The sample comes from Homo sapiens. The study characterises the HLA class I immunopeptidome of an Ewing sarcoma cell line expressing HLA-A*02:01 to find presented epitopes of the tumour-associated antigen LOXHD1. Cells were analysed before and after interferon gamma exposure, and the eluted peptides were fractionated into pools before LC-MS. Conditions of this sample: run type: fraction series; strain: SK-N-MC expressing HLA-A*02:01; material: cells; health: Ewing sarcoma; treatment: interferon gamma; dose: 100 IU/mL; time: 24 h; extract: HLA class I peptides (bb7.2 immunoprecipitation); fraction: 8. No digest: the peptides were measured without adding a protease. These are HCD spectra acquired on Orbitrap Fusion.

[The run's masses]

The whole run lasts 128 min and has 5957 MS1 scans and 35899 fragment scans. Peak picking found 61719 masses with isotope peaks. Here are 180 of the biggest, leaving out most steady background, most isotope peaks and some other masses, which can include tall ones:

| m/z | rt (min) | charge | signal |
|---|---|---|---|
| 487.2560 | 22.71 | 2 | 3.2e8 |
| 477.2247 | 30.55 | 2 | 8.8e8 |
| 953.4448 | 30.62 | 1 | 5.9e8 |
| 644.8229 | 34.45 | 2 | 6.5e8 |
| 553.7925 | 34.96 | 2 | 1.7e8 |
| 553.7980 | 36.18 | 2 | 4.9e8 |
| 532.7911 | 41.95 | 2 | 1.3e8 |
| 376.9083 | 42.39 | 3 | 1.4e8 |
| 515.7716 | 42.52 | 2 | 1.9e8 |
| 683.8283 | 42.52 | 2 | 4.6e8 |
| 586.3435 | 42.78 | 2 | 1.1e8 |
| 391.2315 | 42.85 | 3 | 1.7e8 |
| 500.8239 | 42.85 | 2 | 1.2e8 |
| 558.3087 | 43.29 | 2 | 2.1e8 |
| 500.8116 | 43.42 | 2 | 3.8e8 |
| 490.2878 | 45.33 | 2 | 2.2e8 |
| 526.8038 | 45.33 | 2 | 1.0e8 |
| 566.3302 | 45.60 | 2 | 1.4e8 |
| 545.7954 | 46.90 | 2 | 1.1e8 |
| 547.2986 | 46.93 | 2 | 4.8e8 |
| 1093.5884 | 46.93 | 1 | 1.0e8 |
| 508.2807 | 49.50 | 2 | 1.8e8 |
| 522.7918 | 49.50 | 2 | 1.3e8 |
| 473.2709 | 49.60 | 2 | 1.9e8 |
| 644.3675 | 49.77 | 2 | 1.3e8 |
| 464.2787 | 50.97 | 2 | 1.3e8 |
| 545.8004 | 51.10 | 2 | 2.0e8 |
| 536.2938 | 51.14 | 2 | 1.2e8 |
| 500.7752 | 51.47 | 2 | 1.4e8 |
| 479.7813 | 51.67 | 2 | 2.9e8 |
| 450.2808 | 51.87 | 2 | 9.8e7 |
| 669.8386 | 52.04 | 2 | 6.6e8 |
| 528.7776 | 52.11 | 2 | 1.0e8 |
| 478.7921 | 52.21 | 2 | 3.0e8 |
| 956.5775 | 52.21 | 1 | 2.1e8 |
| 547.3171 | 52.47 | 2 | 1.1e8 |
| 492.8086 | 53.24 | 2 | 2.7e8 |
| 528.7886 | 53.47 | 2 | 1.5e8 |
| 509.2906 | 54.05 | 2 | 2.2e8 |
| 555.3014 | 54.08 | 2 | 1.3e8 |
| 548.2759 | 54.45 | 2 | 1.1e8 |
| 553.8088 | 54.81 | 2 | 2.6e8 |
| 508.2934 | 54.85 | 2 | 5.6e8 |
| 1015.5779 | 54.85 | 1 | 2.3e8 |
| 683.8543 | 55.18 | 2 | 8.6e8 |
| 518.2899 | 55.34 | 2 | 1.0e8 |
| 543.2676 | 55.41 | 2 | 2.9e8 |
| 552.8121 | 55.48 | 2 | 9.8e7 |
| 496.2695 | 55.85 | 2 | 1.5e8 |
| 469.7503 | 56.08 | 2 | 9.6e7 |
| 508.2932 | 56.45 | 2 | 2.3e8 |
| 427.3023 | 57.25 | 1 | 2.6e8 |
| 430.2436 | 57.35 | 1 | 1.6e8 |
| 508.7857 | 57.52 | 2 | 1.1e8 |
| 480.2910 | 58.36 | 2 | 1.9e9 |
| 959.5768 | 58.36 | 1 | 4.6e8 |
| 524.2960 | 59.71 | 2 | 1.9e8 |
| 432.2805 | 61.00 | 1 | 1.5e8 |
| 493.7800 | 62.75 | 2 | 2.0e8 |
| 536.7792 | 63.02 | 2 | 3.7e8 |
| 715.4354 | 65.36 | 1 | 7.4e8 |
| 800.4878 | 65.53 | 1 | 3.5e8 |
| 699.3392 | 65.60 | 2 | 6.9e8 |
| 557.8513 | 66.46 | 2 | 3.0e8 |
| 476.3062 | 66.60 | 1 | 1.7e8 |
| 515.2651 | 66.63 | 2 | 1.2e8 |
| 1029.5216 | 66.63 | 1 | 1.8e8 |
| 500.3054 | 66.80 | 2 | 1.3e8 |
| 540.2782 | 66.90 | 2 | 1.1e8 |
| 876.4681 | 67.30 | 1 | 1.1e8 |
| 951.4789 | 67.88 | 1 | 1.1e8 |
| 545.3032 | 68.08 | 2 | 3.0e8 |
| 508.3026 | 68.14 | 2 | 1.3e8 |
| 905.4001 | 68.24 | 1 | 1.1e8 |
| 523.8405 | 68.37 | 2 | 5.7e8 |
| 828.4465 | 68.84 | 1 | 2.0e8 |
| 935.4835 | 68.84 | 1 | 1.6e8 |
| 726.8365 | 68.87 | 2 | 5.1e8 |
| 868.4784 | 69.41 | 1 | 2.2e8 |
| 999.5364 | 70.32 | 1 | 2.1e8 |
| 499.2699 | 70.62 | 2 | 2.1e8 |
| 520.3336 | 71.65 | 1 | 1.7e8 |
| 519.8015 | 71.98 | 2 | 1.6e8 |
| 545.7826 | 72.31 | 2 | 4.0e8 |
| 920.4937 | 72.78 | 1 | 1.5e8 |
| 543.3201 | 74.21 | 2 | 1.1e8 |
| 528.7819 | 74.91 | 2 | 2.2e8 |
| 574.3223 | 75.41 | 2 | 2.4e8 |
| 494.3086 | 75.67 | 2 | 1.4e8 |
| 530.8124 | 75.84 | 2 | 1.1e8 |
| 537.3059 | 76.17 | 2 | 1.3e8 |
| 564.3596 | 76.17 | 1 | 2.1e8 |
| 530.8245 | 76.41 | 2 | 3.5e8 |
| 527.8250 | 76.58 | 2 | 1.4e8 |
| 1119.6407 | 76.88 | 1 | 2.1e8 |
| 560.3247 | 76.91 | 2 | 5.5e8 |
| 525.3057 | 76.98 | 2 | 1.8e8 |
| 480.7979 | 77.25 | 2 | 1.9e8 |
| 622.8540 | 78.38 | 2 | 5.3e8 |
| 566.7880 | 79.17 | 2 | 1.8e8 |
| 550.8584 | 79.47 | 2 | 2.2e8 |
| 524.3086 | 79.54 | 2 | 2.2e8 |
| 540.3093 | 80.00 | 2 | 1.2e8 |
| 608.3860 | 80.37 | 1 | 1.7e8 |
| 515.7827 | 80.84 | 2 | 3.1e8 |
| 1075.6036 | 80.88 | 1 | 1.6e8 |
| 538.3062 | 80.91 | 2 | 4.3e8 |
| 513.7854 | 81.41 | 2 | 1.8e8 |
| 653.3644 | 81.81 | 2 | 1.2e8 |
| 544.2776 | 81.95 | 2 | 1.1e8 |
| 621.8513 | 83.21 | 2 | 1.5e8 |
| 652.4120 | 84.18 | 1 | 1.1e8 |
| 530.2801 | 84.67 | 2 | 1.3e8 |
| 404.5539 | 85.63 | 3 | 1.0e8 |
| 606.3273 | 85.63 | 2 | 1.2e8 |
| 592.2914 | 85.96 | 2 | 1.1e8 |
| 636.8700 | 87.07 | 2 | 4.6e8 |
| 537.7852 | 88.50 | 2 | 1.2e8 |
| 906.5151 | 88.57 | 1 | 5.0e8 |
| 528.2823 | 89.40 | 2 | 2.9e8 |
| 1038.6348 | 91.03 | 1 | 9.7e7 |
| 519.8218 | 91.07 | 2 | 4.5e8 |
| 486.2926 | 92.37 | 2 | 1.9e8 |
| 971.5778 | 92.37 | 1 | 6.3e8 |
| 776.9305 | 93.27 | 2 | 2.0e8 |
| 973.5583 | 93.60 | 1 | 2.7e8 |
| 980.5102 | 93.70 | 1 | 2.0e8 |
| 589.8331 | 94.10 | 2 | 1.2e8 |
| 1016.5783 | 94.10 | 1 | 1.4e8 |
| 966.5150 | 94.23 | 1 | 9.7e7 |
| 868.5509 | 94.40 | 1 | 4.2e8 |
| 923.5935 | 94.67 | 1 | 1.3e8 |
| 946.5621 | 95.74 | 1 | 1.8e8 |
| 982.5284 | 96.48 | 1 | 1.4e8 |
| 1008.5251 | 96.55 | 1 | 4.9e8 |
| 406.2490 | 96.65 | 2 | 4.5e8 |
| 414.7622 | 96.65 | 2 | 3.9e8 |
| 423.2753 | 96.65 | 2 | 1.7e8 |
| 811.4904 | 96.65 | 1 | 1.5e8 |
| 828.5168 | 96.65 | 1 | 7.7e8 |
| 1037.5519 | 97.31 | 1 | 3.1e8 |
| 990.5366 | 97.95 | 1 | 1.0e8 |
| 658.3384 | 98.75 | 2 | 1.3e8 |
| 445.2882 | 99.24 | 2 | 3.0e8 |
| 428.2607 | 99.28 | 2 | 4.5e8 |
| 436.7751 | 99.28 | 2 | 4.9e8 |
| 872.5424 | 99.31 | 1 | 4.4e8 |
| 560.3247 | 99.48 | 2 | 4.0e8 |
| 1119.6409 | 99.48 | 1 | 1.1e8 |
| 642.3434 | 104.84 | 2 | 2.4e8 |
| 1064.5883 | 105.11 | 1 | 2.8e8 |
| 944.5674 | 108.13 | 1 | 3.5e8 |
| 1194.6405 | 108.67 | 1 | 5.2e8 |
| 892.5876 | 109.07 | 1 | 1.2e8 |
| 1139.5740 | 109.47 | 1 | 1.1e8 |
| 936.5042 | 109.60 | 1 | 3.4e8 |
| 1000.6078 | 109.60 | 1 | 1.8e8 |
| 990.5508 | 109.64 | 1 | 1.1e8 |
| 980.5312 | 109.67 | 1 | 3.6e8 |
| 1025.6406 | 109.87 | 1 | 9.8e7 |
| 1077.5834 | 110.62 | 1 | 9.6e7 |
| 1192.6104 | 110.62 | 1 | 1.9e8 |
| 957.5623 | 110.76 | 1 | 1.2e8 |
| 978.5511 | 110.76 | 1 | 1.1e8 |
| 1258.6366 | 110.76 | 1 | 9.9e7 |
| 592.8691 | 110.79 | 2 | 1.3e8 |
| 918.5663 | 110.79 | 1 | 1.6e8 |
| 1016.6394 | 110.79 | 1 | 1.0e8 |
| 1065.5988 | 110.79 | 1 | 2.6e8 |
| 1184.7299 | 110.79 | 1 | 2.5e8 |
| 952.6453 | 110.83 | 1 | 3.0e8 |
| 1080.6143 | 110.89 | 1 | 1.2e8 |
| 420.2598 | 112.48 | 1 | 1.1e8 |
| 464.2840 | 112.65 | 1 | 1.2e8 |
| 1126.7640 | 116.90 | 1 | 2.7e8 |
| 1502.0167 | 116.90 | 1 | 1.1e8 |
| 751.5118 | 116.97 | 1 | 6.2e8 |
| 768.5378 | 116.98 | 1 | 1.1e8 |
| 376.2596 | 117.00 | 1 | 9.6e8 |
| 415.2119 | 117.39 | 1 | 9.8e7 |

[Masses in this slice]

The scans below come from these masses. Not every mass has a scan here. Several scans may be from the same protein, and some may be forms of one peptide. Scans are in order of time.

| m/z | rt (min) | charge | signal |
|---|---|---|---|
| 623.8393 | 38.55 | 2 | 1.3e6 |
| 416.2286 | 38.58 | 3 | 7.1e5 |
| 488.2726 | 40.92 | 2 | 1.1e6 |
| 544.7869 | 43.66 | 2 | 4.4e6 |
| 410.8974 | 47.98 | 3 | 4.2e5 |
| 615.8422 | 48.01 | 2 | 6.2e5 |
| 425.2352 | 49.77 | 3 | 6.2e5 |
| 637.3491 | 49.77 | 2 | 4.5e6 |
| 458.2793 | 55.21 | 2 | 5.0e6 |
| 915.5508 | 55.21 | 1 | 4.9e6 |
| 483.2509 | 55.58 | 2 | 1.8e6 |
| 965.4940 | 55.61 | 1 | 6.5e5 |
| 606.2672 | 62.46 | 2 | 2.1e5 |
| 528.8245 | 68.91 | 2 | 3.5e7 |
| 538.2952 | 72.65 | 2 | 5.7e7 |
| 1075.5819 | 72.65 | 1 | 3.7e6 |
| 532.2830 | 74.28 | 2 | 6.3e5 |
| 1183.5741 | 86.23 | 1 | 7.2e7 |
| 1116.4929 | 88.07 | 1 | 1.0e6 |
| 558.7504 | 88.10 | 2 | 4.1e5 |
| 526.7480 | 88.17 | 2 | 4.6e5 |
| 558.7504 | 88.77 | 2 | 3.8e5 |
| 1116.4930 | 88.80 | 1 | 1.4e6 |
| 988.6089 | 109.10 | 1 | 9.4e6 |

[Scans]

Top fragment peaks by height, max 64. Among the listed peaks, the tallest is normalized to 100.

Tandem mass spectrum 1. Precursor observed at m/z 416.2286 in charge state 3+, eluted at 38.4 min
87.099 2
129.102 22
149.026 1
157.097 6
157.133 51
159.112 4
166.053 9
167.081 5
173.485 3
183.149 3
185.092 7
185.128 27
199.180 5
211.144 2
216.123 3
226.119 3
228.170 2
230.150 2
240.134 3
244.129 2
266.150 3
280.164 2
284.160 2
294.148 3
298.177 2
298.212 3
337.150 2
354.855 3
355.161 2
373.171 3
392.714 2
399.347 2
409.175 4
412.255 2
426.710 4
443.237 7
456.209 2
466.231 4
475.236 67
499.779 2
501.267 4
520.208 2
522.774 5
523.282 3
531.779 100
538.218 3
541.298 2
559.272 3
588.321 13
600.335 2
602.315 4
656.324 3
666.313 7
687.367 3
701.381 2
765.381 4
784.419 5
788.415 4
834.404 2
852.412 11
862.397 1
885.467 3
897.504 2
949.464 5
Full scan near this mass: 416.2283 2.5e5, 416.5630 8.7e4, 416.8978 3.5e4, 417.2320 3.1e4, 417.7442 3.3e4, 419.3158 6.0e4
Ions assigned:
166.053 y1 +M(ox)
294.148 y2 +K
409.175 y3 +D
538.218 y4 +E
666.313 y5 +K
765.381 y6 +V
852.412 y7 +S
426.710 y7++
949.464 y8 +P
475.236 y8++
531.779 y9++ +L
354.855 y9+++
588.321 y10++ +L
185.128 b2 +AL
298.212 b3 +L
230.150 y2-CH4SO
520.208 y4-H2O
602.315 y5-CH4SO
701.381 y6-CH4SO
788.415 y7-CH4SO
834.404 y7-H2O
885.467 y8-CH4SO
443.237 y8-CH4SO++
466.231 y8-H2O++
499.779 y9-CH4SO++
522.774 y9-H2O++
157.133 a2
157.097 internal-PS-CO
167.081 internal-PS-H2O
183.149 internal-LP-CO
185.092 internal-PS
211.144 internal-LP
228.170 internal-VK
244.129 internal-DK
266.150 internal-PSV-H2O
280.164 internal-LPS-H2O
284.160 internal-PSV
298.177 internal-LPS
355.161 internal-KED-H2O
373.171 internal-KED
412.255 internal-PSVK
501.267 internal-KEDK
541.298 internal-PSVKE
656.324 internal-PSVKED
Shortlist: {"ALLPSVKEDKM(ox)": 0.99}

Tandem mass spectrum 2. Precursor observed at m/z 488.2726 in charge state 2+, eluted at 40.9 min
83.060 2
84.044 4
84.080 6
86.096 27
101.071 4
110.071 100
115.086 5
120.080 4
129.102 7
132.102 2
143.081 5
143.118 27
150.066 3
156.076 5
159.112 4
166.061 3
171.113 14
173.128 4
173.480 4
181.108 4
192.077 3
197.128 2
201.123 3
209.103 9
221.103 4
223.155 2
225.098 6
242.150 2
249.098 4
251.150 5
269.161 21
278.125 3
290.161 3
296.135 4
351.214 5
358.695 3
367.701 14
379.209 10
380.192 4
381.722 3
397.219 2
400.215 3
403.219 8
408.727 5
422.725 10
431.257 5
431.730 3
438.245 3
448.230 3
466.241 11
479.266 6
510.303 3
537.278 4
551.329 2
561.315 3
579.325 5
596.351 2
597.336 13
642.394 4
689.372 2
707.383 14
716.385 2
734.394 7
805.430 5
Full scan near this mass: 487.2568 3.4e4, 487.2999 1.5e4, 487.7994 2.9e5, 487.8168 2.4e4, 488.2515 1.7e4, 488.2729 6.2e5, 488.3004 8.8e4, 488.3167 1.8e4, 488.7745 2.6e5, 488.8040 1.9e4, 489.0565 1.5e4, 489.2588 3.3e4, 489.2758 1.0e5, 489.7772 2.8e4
Ions assigned:
132.102 y1 +L
269.161 y2 +H
397.219 y3 +Q
510.303 y4 +L
597.336 y5 +S
734.394 y6 +H
367.701 y6++
805.430 y7 +A
403.219 y7++
171.113 b2 +GL
242.150 b3 +A
379.209 b4 +H
466.241 b5 +S
579.325 b6 +L
707.383 b7 +Q
422.725 b8++ +H
251.150 y2-H2O
380.192 y3-NH3
716.385 y6-H2O
358.695 y6-H2O++
448.230 b5-H2O
561.315 b6-H2O
689.372 b7-H2O
143.118 a2
351.214 a4
438.245 a5
551.329 a6
479.266 precursor-H2O++
173.128 internal-SL-CO
181.108 internal-AH-CO
201.123 internal-SL
209.103 internal-AH
225.098 internal-HS
278.125 internal-AHS-H2O
296.135 internal-AHS
84.044 Imm-Q-NH3
86.096 Imm-L/I
101.071 Imm-Q
110.071 Imm-H
Shortlist: {"GLAHSLQHL": 0.99}

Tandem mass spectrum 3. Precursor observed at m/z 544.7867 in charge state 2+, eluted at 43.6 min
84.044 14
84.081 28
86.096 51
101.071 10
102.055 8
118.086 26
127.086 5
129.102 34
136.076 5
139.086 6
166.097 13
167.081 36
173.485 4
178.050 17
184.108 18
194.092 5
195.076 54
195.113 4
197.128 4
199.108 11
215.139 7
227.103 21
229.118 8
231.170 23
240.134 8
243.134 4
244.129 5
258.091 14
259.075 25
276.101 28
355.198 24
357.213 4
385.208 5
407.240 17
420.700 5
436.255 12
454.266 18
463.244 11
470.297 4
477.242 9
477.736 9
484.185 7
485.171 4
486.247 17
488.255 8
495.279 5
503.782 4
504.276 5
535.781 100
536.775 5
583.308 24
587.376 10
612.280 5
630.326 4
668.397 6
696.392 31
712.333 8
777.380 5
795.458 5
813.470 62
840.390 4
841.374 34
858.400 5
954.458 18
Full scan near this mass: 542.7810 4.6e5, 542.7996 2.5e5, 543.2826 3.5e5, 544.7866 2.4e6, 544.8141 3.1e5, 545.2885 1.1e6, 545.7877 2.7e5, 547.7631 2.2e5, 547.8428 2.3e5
Ions assigned:
118.086 y1 +V
231.170 y2 +L
587.376 y5 +KVE
813.470 y7 +PE
407.240 y7++
276.101 b2 +QM(ox)
858.400 b7
486.247 b8++ +L
795.458 y7-H2O
258.091 b2-H2O
259.075 b2-NH3
484.185 b4-H2O
485.171 b4-NH3
612.280 b5-H2O
712.333 b6-NH3
840.390 b7-H2O
841.374 b7-NH3
420.700 b7-H2O++
954.458 b8-NH3
477.242 b8-H2O++
477.736 b8-NH3++
101.071 a1
535.781 precursor-H2O++
199.108 internal-PE-CO
215.139 internal-EL-CO
227.103 internal-PE
229.118 internal-VE
243.134 internal-EL
355.198 internal-PEK
357.213 internal-EKV
454.266 internal-PEKV
470.297 internal-KVEL
583.308 internal-PEKVE
696.392 internal-PEKVEL
84.044 Imm-E-H2O
84.081 Imm-K-NH3
86.096 Imm-L/I
102.055 Imm-E
Shortlist: {"QM(ox)PEKVELV": 0.99}

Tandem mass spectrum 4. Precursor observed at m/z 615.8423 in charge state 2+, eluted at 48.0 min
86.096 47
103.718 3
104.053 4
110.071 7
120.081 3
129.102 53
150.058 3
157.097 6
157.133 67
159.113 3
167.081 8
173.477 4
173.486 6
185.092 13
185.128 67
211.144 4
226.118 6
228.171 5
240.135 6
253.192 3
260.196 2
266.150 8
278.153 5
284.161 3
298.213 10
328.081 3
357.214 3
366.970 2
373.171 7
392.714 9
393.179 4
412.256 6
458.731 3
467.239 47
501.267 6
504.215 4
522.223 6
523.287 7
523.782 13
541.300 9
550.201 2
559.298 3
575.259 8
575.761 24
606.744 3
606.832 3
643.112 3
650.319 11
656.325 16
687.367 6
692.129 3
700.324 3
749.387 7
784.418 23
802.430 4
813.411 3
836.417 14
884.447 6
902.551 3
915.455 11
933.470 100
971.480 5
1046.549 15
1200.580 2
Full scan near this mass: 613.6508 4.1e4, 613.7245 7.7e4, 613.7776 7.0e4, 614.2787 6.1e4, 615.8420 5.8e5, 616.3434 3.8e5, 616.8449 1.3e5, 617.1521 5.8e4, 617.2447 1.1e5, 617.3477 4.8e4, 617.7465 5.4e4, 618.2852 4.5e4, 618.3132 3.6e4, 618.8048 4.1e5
Compared with scan 1, the neutral mass is about 15.99 Da lighter. Shared peaks include that scan's b2 and b3. Moved by the same mass: that scan's y1 to 150.058, y2 to 278.153, y3 to 393.179, y4 to 522.223, y5 to 650.319.
Ions assigned:
150.058 y1 +M
278.153 y2 +K
393.179 y3 +D
522.223 y4 +E
650.319 y5 +K
749.387 y6 +V
836.417 y7 +S
933.470 y8 +P
467.239 y8++
1046.549 y9 +L
523.782 y9++
185.128 b2 +AL
298.213 b3 +L
504.215 y4-H2O
915.455 y8-H2O
157.133 a2
606.832 precursor-H2O++
157.097 internal-PS-CO
167.081 internal-PS-H2O
185.092 internal-PS
211.144 internal-LP
228.171 internal-VK
266.150 internal-PSV-H2O
284.161 internal-PSV
357.214 internal-VKE
373.171 internal-KED
412.256 internal-PSVK
501.267 internal-KEDK
541.300 internal-PSVKE
656.325 internal-PSVKED
86.096 Imm-L/I
104.053 Imm-M
Shortlist: {"ALLPSVKEDKM": 0.99}

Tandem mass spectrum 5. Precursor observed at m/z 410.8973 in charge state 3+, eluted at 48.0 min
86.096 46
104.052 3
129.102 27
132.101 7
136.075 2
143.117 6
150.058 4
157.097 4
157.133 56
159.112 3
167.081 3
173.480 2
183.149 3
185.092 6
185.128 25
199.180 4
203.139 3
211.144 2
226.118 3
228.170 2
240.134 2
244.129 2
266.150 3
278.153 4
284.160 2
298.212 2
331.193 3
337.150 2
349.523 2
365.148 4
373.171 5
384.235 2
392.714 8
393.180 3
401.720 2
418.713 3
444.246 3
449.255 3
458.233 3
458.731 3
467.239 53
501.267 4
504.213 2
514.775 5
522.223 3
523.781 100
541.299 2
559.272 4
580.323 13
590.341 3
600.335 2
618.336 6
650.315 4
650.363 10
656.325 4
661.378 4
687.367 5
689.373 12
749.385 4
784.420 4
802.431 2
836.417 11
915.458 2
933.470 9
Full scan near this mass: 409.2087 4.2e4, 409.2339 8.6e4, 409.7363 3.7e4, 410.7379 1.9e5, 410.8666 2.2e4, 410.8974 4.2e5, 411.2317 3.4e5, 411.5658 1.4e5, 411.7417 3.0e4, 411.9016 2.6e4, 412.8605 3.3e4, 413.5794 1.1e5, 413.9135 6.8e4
The same neutral mass as scan 4, in a different charge state and at about the same time. The peaks in common include that scan's y3, y4, y5, y6, y7, y8, y8++ and y9++.
Ions assigned:
150.058 y1 +M
278.153 y2 +K
393.180 y3 +D
522.223 y4 +E
650.315 y5 +K
749.385 y6 +V
836.417 y7 +S
418.713 y7++
933.470 y8 +P
467.239 y8++
523.781 y9++ +L
349.523 y9+++
580.323 y10++ +L
185.128 b2 +AL
298.212 b3 +L
504.213 y4-H2O
915.458 y8-H2O
458.233 y8-H2O++
514.775 y9-H2O++
157.133 a2
157.097 internal-PS-CO
167.081 internal-PS-H2O
183.149 internal-LP-CO
185.092 internal-PS
211.144 internal-LP
228.170 internal-VK
244.129 internal-DK
266.150 internal-PSV-H2O
284.160 internal-PSV
373.171 internal-KED
444.246 internal-SVKE
501.267 internal-KEDK
541.299 internal-PSVKE
656.325 internal-PSVKED
86.096 Imm-L/I
104.052 Imm-M
458.731 y8-H2O++ iso1
Shortlist: {"ALLPSVKEDKM": 0.99}

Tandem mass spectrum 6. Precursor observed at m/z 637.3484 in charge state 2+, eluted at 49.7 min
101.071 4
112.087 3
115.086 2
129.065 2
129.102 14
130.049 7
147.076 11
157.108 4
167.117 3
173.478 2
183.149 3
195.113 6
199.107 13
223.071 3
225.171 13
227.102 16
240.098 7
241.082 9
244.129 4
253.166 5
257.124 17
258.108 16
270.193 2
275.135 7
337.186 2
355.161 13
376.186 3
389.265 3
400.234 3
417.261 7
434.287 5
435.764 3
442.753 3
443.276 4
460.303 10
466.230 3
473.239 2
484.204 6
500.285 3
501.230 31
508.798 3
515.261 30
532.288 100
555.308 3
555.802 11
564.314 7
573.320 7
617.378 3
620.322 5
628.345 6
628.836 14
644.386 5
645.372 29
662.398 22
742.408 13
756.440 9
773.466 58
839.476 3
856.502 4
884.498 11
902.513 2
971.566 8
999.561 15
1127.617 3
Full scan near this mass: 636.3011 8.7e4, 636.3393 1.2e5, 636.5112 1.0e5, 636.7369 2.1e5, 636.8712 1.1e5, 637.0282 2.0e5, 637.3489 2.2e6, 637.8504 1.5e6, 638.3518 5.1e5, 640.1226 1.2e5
Ions assigned:
147.076 y1 +Q
275.135 y2 +Q
501.230 y4 +PE
742.408 y6 +IK
270.193 b2 +RL
417.261 b3 +F
532.288 b4 +D
645.372 b5 +I
773.466 b6 +K
435.764 b7++ +P
999.561 b8 +E
500.285 b8++
1127.617 b9 +Q
564.314 b9++
129.065 y1-H2O
130.049 y1-NH3
257.124 y2-H2O
258.108 y2-NH3
484.204 y4-NH3
253.166 b2-NH3
400.234 b3-NH3
515.261 b4-NH3
756.440 b6-NH3
555.308 b9-H2O++
555.802 b9-NH3++
389.265 a3
617.378 a5
971.566 a8
628.345 precursor-H2O++
628.836 precursor-NH3++
199.107 internal-PE-CO
227.102 internal-PE
355.161 internal-PEQ
376.186 internal-LFD
101.071 Imm-Q
112.087 Imm-R-NH3
Shortlist: {"RLFDIKPEQQ": 0.99}

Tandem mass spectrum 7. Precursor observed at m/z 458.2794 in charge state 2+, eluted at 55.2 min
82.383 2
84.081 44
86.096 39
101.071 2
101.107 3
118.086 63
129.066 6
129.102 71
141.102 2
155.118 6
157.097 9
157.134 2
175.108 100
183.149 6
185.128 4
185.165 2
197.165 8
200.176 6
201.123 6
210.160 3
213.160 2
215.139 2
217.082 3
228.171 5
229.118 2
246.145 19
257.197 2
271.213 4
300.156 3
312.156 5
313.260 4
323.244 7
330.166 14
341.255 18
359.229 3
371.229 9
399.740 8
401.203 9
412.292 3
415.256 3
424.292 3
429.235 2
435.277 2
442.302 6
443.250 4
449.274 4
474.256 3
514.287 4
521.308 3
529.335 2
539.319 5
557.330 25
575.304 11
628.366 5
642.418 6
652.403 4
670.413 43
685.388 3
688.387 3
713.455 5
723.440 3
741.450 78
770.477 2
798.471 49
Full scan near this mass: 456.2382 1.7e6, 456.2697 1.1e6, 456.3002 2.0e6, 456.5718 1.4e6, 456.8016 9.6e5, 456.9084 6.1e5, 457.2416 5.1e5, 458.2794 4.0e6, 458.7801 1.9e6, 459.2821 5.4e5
Ions assigned:
118.086 y1 +V
175.108 y2 +G
246.145 y3 +A
359.229 y4 +I
474.256 y5 +D
575.304 y6 +T
688.387 y7 +I
228.171 b2 +KV
341.255 b3 +I
442.302 b4 +T
557.330 b5 +D
670.413 b6 +I
741.450 b7 +A
371.229 b7++
798.471 b8 +G
399.740 b8++
157.097 y2-H2O
210.160 b2-H2O
323.244 b3-H2O
424.292 b4-H2O
539.319 b5-H2O
652.403 b6-H2O
723.440 b7-H2O
101.107 a1
200.176 a2
313.260 a3
529.335 a5
642.418 a6
713.455 a7
770.477 a8
449.274 precursor-H2O++
101.071 internal-AG-CO
129.066 internal-AG
157.134 internal-IA-CO
185.128 internal-IA
185.165 internal-VI-CO
201.123 internal-DI-CO
213.160 internal-VI
215.139 internal-IT
217.082 internal-TD
229.118 internal-DI
300.156 internal-DIA
312.156 internal-ITD-H2O
330.166 internal-ITD
401.203 internal-TDIA
429.235 internal-VITD
443.250 internal-ITDI
84.081 Imm-K-NH3
86.096 Imm-L/I
Shortlist: {"KVITDIAGV": 0.99}

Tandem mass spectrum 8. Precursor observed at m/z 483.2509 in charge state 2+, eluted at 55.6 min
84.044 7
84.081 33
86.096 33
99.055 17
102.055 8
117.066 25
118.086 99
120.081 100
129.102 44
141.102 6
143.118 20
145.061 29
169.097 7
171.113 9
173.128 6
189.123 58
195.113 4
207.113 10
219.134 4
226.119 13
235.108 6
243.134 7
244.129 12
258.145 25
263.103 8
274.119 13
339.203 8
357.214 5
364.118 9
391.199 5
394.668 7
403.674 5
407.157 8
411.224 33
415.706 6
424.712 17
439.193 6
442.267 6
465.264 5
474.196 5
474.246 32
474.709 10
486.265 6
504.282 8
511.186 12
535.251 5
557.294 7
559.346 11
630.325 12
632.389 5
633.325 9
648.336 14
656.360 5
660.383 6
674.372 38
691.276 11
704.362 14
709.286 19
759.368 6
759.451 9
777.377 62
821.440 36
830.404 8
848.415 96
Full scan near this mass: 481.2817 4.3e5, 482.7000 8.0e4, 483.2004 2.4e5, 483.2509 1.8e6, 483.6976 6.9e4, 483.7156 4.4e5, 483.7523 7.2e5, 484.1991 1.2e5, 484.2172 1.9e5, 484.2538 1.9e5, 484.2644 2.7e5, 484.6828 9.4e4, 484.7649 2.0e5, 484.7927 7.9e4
Ions assigned:
118.086 y1 +V
189.123 y2 +A
559.346 y5 +KLE
674.372 y6 +D
821.440 y7 +F
411.224 y7++
145.061 b2 +GS
407.157 b4 +FD
535.251 b5 +K
648.336 b6 +L
777.377 b7 +E
848.415 b8 +A
424.712 b8++
171.113 y2-H2O
656.360 y6-H2O
274.119 b3-H2O
630.325 b6-H2O
759.368 b7-H2O
830.404 b8-H2O
415.706 b8-H2O++
117.066 a2
474.246 precursor-H2O++
207.113 internal-SF-CO
235.108 internal-SF
243.134 internal-LE
244.129 internal-DK
263.103 internal-FD
357.214 internal-DKL
391.199 internal-FDK
442.267 internal-KLEA
504.282 internal-FDKL
84.044 Imm-E-H2O
84.081 Imm-K-NH3
86.096 Imm-L/I
102.055 Imm-E
120.081 Imm-F
Shortlist: {"GSFDKLEAV": 0.99}

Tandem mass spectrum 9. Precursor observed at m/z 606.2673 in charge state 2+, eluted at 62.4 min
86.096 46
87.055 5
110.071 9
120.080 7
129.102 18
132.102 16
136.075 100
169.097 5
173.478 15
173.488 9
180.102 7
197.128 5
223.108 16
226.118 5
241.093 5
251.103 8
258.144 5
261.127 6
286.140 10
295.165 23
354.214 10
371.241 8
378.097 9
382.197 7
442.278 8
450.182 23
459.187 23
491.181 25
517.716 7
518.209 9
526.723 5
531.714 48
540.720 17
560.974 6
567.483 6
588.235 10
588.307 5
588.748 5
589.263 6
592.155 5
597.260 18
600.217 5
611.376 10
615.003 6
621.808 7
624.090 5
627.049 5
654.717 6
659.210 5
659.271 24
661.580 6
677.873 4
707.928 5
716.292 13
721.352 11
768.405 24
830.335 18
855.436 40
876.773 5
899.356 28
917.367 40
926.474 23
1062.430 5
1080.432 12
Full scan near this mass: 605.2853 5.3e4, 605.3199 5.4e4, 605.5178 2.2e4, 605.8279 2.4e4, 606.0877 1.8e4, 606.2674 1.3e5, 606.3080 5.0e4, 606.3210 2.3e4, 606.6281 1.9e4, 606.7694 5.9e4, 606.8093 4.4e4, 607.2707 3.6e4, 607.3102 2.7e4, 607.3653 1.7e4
Ions assigned:
132.102 y1 +L
295.165 y2 +Y
382.197 y3 +S
721.352 y7
261.127 b2 +IM(ox)
491.181 b4 +DD
588.235 b5 +P
659.271 b6 +A
716.292 b7 +G
830.335 b8 +N
917.367 b9 +S
1080.432 b10 +Y
197.128 b2-CH4SO
899.356 b9-H2O
597.260 precursor-H2O++
169.097 internal-PA
223.108 internal-SY-CO
226.118 internal-PAG
251.103 internal-SY
378.097 internal-M(ox)DD
86.096 Imm-L/I
87.055 Imm-N
136.075 Imm-Y
Shortlist: {"IM(ox)DDPAGNSYL": 0.99}

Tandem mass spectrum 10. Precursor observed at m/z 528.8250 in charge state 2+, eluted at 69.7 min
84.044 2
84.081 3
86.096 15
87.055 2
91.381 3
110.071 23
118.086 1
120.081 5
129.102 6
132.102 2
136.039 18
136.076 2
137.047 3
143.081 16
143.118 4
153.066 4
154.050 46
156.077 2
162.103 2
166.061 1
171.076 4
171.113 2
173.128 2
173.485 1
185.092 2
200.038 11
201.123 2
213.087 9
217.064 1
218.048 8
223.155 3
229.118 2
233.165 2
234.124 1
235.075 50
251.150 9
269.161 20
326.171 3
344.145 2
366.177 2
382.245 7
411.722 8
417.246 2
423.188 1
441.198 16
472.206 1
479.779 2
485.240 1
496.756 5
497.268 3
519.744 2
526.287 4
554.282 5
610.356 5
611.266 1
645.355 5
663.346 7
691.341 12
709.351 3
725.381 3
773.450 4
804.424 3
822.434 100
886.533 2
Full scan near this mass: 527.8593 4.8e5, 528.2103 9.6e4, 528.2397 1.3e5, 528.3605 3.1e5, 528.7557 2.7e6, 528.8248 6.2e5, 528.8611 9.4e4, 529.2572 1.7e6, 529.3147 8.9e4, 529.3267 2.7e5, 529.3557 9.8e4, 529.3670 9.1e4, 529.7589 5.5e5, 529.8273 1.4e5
Ions assigned:
132.102 y1 +L
417.246 y3 +RE
645.355 y5 +DI
773.450 y6 +K
886.533 y7 +L
171.113 b2 +GL
143.118 a2
84.044 Imm-E-H2O
84.081 Imm-K-NH3
86.096 Imm-L/I
Shortlist: {"GLLKDIREL": 0.55}

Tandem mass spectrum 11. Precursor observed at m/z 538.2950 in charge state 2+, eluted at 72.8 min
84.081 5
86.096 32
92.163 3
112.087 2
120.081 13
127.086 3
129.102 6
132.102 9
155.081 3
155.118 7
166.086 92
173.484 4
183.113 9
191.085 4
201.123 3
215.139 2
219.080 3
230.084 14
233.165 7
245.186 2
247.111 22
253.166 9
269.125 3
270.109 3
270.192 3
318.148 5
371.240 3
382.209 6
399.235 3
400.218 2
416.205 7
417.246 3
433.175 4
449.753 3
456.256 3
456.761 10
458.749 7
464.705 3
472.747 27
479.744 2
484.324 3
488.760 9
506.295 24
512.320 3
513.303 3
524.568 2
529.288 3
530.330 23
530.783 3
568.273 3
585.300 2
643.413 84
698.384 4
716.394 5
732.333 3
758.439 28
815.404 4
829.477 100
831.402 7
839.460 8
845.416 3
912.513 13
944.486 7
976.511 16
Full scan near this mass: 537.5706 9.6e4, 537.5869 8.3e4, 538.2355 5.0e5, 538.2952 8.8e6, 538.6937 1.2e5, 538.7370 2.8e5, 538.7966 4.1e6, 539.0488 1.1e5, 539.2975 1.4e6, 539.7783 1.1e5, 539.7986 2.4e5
Ions assigned:
132.102 y1 +I
245.186 y2 +L
530.330 y4 +RE
643.413 y5 +I
758.439 y6 +D
829.477 y7 +A
976.511 y8 +M(ox)
488.760 y8++
247.111 b2 +VM(ox)
318.148 b3 +A
433.175 b4 +D
831.402 b7 +IRE
416.205 b7++
944.486 b8 +L
472.747 b8++
512.320 y4-H2O
513.303 y4-NH3
912.513 y8-CH4SO
456.761 y8-CH4SO++
183.113 b2-CH4SO
506.295 precursor-CH4SO++
529.288 precursor-H2O++
191.085 internal-M(ox)A-CO
219.080 internal-M(ox)A
270.192 internal-IR
399.235 internal-IRE
456.256 internal-ADIR
86.096 Imm-L/I
112.087 Imm-R-NH3
Shortlist: {"VM(ox)ADIRELI": 0.99}

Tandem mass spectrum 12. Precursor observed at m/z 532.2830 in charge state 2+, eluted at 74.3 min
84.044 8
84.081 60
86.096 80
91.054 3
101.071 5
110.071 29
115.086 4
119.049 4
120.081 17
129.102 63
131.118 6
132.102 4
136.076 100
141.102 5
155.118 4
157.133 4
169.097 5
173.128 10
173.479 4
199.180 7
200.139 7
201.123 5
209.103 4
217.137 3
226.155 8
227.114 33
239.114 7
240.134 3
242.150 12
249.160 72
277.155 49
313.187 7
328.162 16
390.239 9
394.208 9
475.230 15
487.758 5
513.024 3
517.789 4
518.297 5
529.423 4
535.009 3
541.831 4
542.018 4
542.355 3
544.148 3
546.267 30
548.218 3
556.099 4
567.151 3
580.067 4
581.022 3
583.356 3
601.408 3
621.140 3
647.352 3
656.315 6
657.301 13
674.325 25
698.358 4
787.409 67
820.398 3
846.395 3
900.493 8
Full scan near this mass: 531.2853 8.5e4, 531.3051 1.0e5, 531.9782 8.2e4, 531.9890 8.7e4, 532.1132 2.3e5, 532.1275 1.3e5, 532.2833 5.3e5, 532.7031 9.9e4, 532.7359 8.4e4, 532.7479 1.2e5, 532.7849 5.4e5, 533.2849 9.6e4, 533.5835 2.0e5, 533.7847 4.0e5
Ions assigned:
227.114 y2 +HA
328.162 y3 +T
475.230 y4 +F
546.267 y5 +A
674.325 y6 +Q
787.409 y7 +L
394.208 y7++
900.493 y8 +L
277.155 b2 +YL
390.239 b3 +L
518.297 b4 +Q
487.758 b8++
209.103 y2-H2O
656.315 y6-H2O
657.301 y6-NH3
249.160 a2
239.114 internal-TH
242.150 internal-LQ
313.187 internal-LQA
84.044 Imm-Q-NH3
86.096 Imm-L/I
101.071 Imm-Q
110.071 Imm-H
120.081 Imm-F
136.076 Imm-Y
Shortlist: {"YLLQAFTHA": 0.99}

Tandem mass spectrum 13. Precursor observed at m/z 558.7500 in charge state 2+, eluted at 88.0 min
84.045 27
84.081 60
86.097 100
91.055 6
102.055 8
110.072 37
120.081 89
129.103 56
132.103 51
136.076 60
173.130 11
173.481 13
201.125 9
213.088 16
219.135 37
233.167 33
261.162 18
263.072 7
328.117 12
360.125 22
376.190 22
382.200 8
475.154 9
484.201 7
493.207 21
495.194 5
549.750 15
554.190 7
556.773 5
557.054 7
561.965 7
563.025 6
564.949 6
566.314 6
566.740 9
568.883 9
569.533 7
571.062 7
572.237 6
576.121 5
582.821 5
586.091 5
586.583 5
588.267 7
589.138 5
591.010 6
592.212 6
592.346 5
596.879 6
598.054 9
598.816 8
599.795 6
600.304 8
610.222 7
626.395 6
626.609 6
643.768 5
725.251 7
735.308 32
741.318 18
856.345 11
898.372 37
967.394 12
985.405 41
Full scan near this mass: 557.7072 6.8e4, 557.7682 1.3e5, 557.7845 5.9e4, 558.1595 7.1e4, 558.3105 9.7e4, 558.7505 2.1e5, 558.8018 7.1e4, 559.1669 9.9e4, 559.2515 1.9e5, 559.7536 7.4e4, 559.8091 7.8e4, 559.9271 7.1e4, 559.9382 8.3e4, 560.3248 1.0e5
Ions assigned:
132.103 y1 +L
219.135 y2 +S
382.200 y3 +Y
741.318 y6 +PDM(ox)
856.345 y7 +D
261.162 b2 +FL
376.190 b3 +D
588.267 b5 +PD
735.308 b6 +M(ox)
898.372 b7 +Y
985.405 b8 +S
201.125 y2-H2O
967.394 b8-H2O
233.167 a2
549.750 precursor-H2O++
213.088 internal-DP
263.072 internal-DM(ox)
328.117 internal-DPD
360.125 internal-PDM(ox)
475.154 internal-DPDM(ox)
610.222 internal-PDM(ox)YS
86.097 Imm-L/I
120.081 Imm-F
136.076 Imm-Y
Shortlist: {"FLDPDM(ox)YSL": 0.99}

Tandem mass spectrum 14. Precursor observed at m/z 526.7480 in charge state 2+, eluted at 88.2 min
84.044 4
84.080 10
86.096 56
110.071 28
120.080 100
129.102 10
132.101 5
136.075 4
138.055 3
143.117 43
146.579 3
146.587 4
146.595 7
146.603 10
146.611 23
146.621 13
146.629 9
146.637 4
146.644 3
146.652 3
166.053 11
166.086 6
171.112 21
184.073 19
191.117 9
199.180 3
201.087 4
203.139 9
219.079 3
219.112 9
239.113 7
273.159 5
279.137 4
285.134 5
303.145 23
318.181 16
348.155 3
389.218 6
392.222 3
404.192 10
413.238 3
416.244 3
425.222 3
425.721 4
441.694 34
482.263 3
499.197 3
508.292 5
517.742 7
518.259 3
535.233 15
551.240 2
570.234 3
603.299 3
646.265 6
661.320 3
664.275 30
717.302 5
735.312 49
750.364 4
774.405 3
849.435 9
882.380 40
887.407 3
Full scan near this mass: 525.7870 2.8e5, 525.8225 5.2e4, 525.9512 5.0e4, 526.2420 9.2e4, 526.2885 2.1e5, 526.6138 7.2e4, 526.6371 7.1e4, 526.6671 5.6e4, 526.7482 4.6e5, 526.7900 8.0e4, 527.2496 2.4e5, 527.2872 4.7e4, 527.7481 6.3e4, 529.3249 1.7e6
Ions assigned:
166.086 y1 +F
303.145 y2 +H
404.192 y3 +T
535.233 y4 +M
664.275 y5 +E
735.312 y6 +A
882.380 y7 +F
441.694 y7++
171.112 b2 +GL
318.181 b3 +F
389.218 b4 +A
518.259 b5 +E
887.407 b8 +MTH
285.134 y2-H2O
646.265 y5-H2O
717.302 y6-H2O
143.117 a2
517.742 precursor-H2O++
191.117 internal-FA-CO
201.087 internal-AE
219.112 internal-FA
239.113 internal-TH
348.155 internal-FAE
499.197 internal-EMTH
84.044 Imm-E-H2O
86.096 Imm-L/I
110.071 Imm-H
120.080 Imm-F
Shortlist: {"GLFAEMTHF": 0.99}

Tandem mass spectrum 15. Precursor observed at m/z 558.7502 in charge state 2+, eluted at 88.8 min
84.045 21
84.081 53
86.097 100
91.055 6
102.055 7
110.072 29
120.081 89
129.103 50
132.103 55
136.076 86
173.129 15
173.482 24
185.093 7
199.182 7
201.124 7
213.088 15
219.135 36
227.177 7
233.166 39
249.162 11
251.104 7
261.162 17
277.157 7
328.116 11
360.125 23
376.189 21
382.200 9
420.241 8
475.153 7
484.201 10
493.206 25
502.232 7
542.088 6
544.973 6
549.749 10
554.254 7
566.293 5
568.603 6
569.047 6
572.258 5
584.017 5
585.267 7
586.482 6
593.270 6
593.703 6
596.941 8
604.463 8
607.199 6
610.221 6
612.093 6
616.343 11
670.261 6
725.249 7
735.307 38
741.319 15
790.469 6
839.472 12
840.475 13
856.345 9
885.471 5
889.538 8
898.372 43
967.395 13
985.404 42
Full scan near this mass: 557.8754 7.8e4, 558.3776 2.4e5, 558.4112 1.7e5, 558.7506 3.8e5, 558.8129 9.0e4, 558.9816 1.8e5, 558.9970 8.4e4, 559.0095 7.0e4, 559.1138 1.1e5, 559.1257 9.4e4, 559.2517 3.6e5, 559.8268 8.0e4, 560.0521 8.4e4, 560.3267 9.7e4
Same precursor as scan 13. Shared peaks include scan 13's b6, b7, b8, y1, y2, y3, y6 and y7.
Ions assigned:
132.103 y1 +L
219.135 y2 +S
382.200 y3 +Y
741.319 y6 +PDM(ox)
856.345 y7 +D
261.162 b2 +FL
376.189 b3 +D
735.307 b6 +PDM(ox)
898.372 b7 +Y
985.404 b8 +S
201.124 y2-H2O
967.395 b8-H2O
233.166 a2
549.749 precursor-H2O++
185.093 internal-DP-CO
213.088 internal-DP
251.104 internal-YS
328.116 internal-DPD
360.125 internal-PDM(ox)
475.153 internal-DPDM(ox)
610.221 internal-PDM(ox)YS
86.097 Imm-L/I
120.081 Imm-F
136.076 Imm-Y
Shortlist: {"FLDPDM(ox)YSL": 0.99}

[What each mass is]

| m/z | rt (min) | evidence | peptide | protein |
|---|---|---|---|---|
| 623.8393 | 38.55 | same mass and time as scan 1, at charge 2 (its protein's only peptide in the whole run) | ALLPSVKEDKM(ox) | EXTL2 (rests on one peptide) |
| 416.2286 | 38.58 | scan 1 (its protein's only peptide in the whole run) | ALLPSVKEDKM(ox) | EXTL2 (rests on one peptide) |
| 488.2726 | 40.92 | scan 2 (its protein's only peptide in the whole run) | GLAHSLQHL | NGRN (rests on one peptide) |
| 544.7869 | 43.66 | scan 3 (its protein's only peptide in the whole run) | QM(ox)PEKVELV | RGPD1 (or a close relative) (rests on one peptide) |
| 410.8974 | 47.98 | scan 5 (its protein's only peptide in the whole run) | ALLPSVKEDKM | EXTL2 (rests on one peptide) |
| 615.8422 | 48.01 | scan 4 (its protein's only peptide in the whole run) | ALLPSVKEDKM | EXTL2 (rests on one peptide) |
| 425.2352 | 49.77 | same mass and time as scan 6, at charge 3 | RLFDIKPEQQ | POP4 |
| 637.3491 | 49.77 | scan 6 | RLFDIKPEQQ | POP4 |
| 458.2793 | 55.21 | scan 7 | KVITDIAGV | RFC4 |
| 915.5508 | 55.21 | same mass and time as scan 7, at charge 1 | KVITDIAGV | RFC4 |
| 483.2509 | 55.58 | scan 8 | GSFDKLEAV | RFC4 |
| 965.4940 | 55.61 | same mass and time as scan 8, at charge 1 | GSFDKLEAV | RFC4 |
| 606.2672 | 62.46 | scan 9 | IM(ox)DDPAGNSYL | ZPR1 |
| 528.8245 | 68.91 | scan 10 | GLLKDIREL (uncertain) | ZPR1, if the peptide is right |
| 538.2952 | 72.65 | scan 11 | VM(ox)ADIRELI | GPN3 |
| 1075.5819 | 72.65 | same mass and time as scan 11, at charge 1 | VM(ox)ADIRELI | GPN3 |
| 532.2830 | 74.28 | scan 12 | YLLQAFTHA | DICER1 |
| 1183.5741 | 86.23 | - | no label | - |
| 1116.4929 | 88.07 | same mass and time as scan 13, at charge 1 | FLDPDM(ox)YSL | GPN3 |
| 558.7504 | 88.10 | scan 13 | FLDPDM(ox)YSL | GPN3 |
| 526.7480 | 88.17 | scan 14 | GLFAEMTHF | ARHGEF2 |
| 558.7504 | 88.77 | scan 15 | FLDPDM(ox)YSL | GPN3 |
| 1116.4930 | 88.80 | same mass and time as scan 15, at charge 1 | FLDPDM(ox)YSL | GPN3 |
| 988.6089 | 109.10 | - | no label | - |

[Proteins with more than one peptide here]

- Scans 7 and 8: 2 peptides of Replication factor C subunit 4 (RFC4, P35249). These scans cover residues 260-268 and 284-292 of its 363 residues.
- Scans 11, 13 and 15: 2 peptides of GPN-loop GTPase 3 (GPN3, Q9UHW5). These scans cover residues 50-58 and 190-198 of its 284 residues.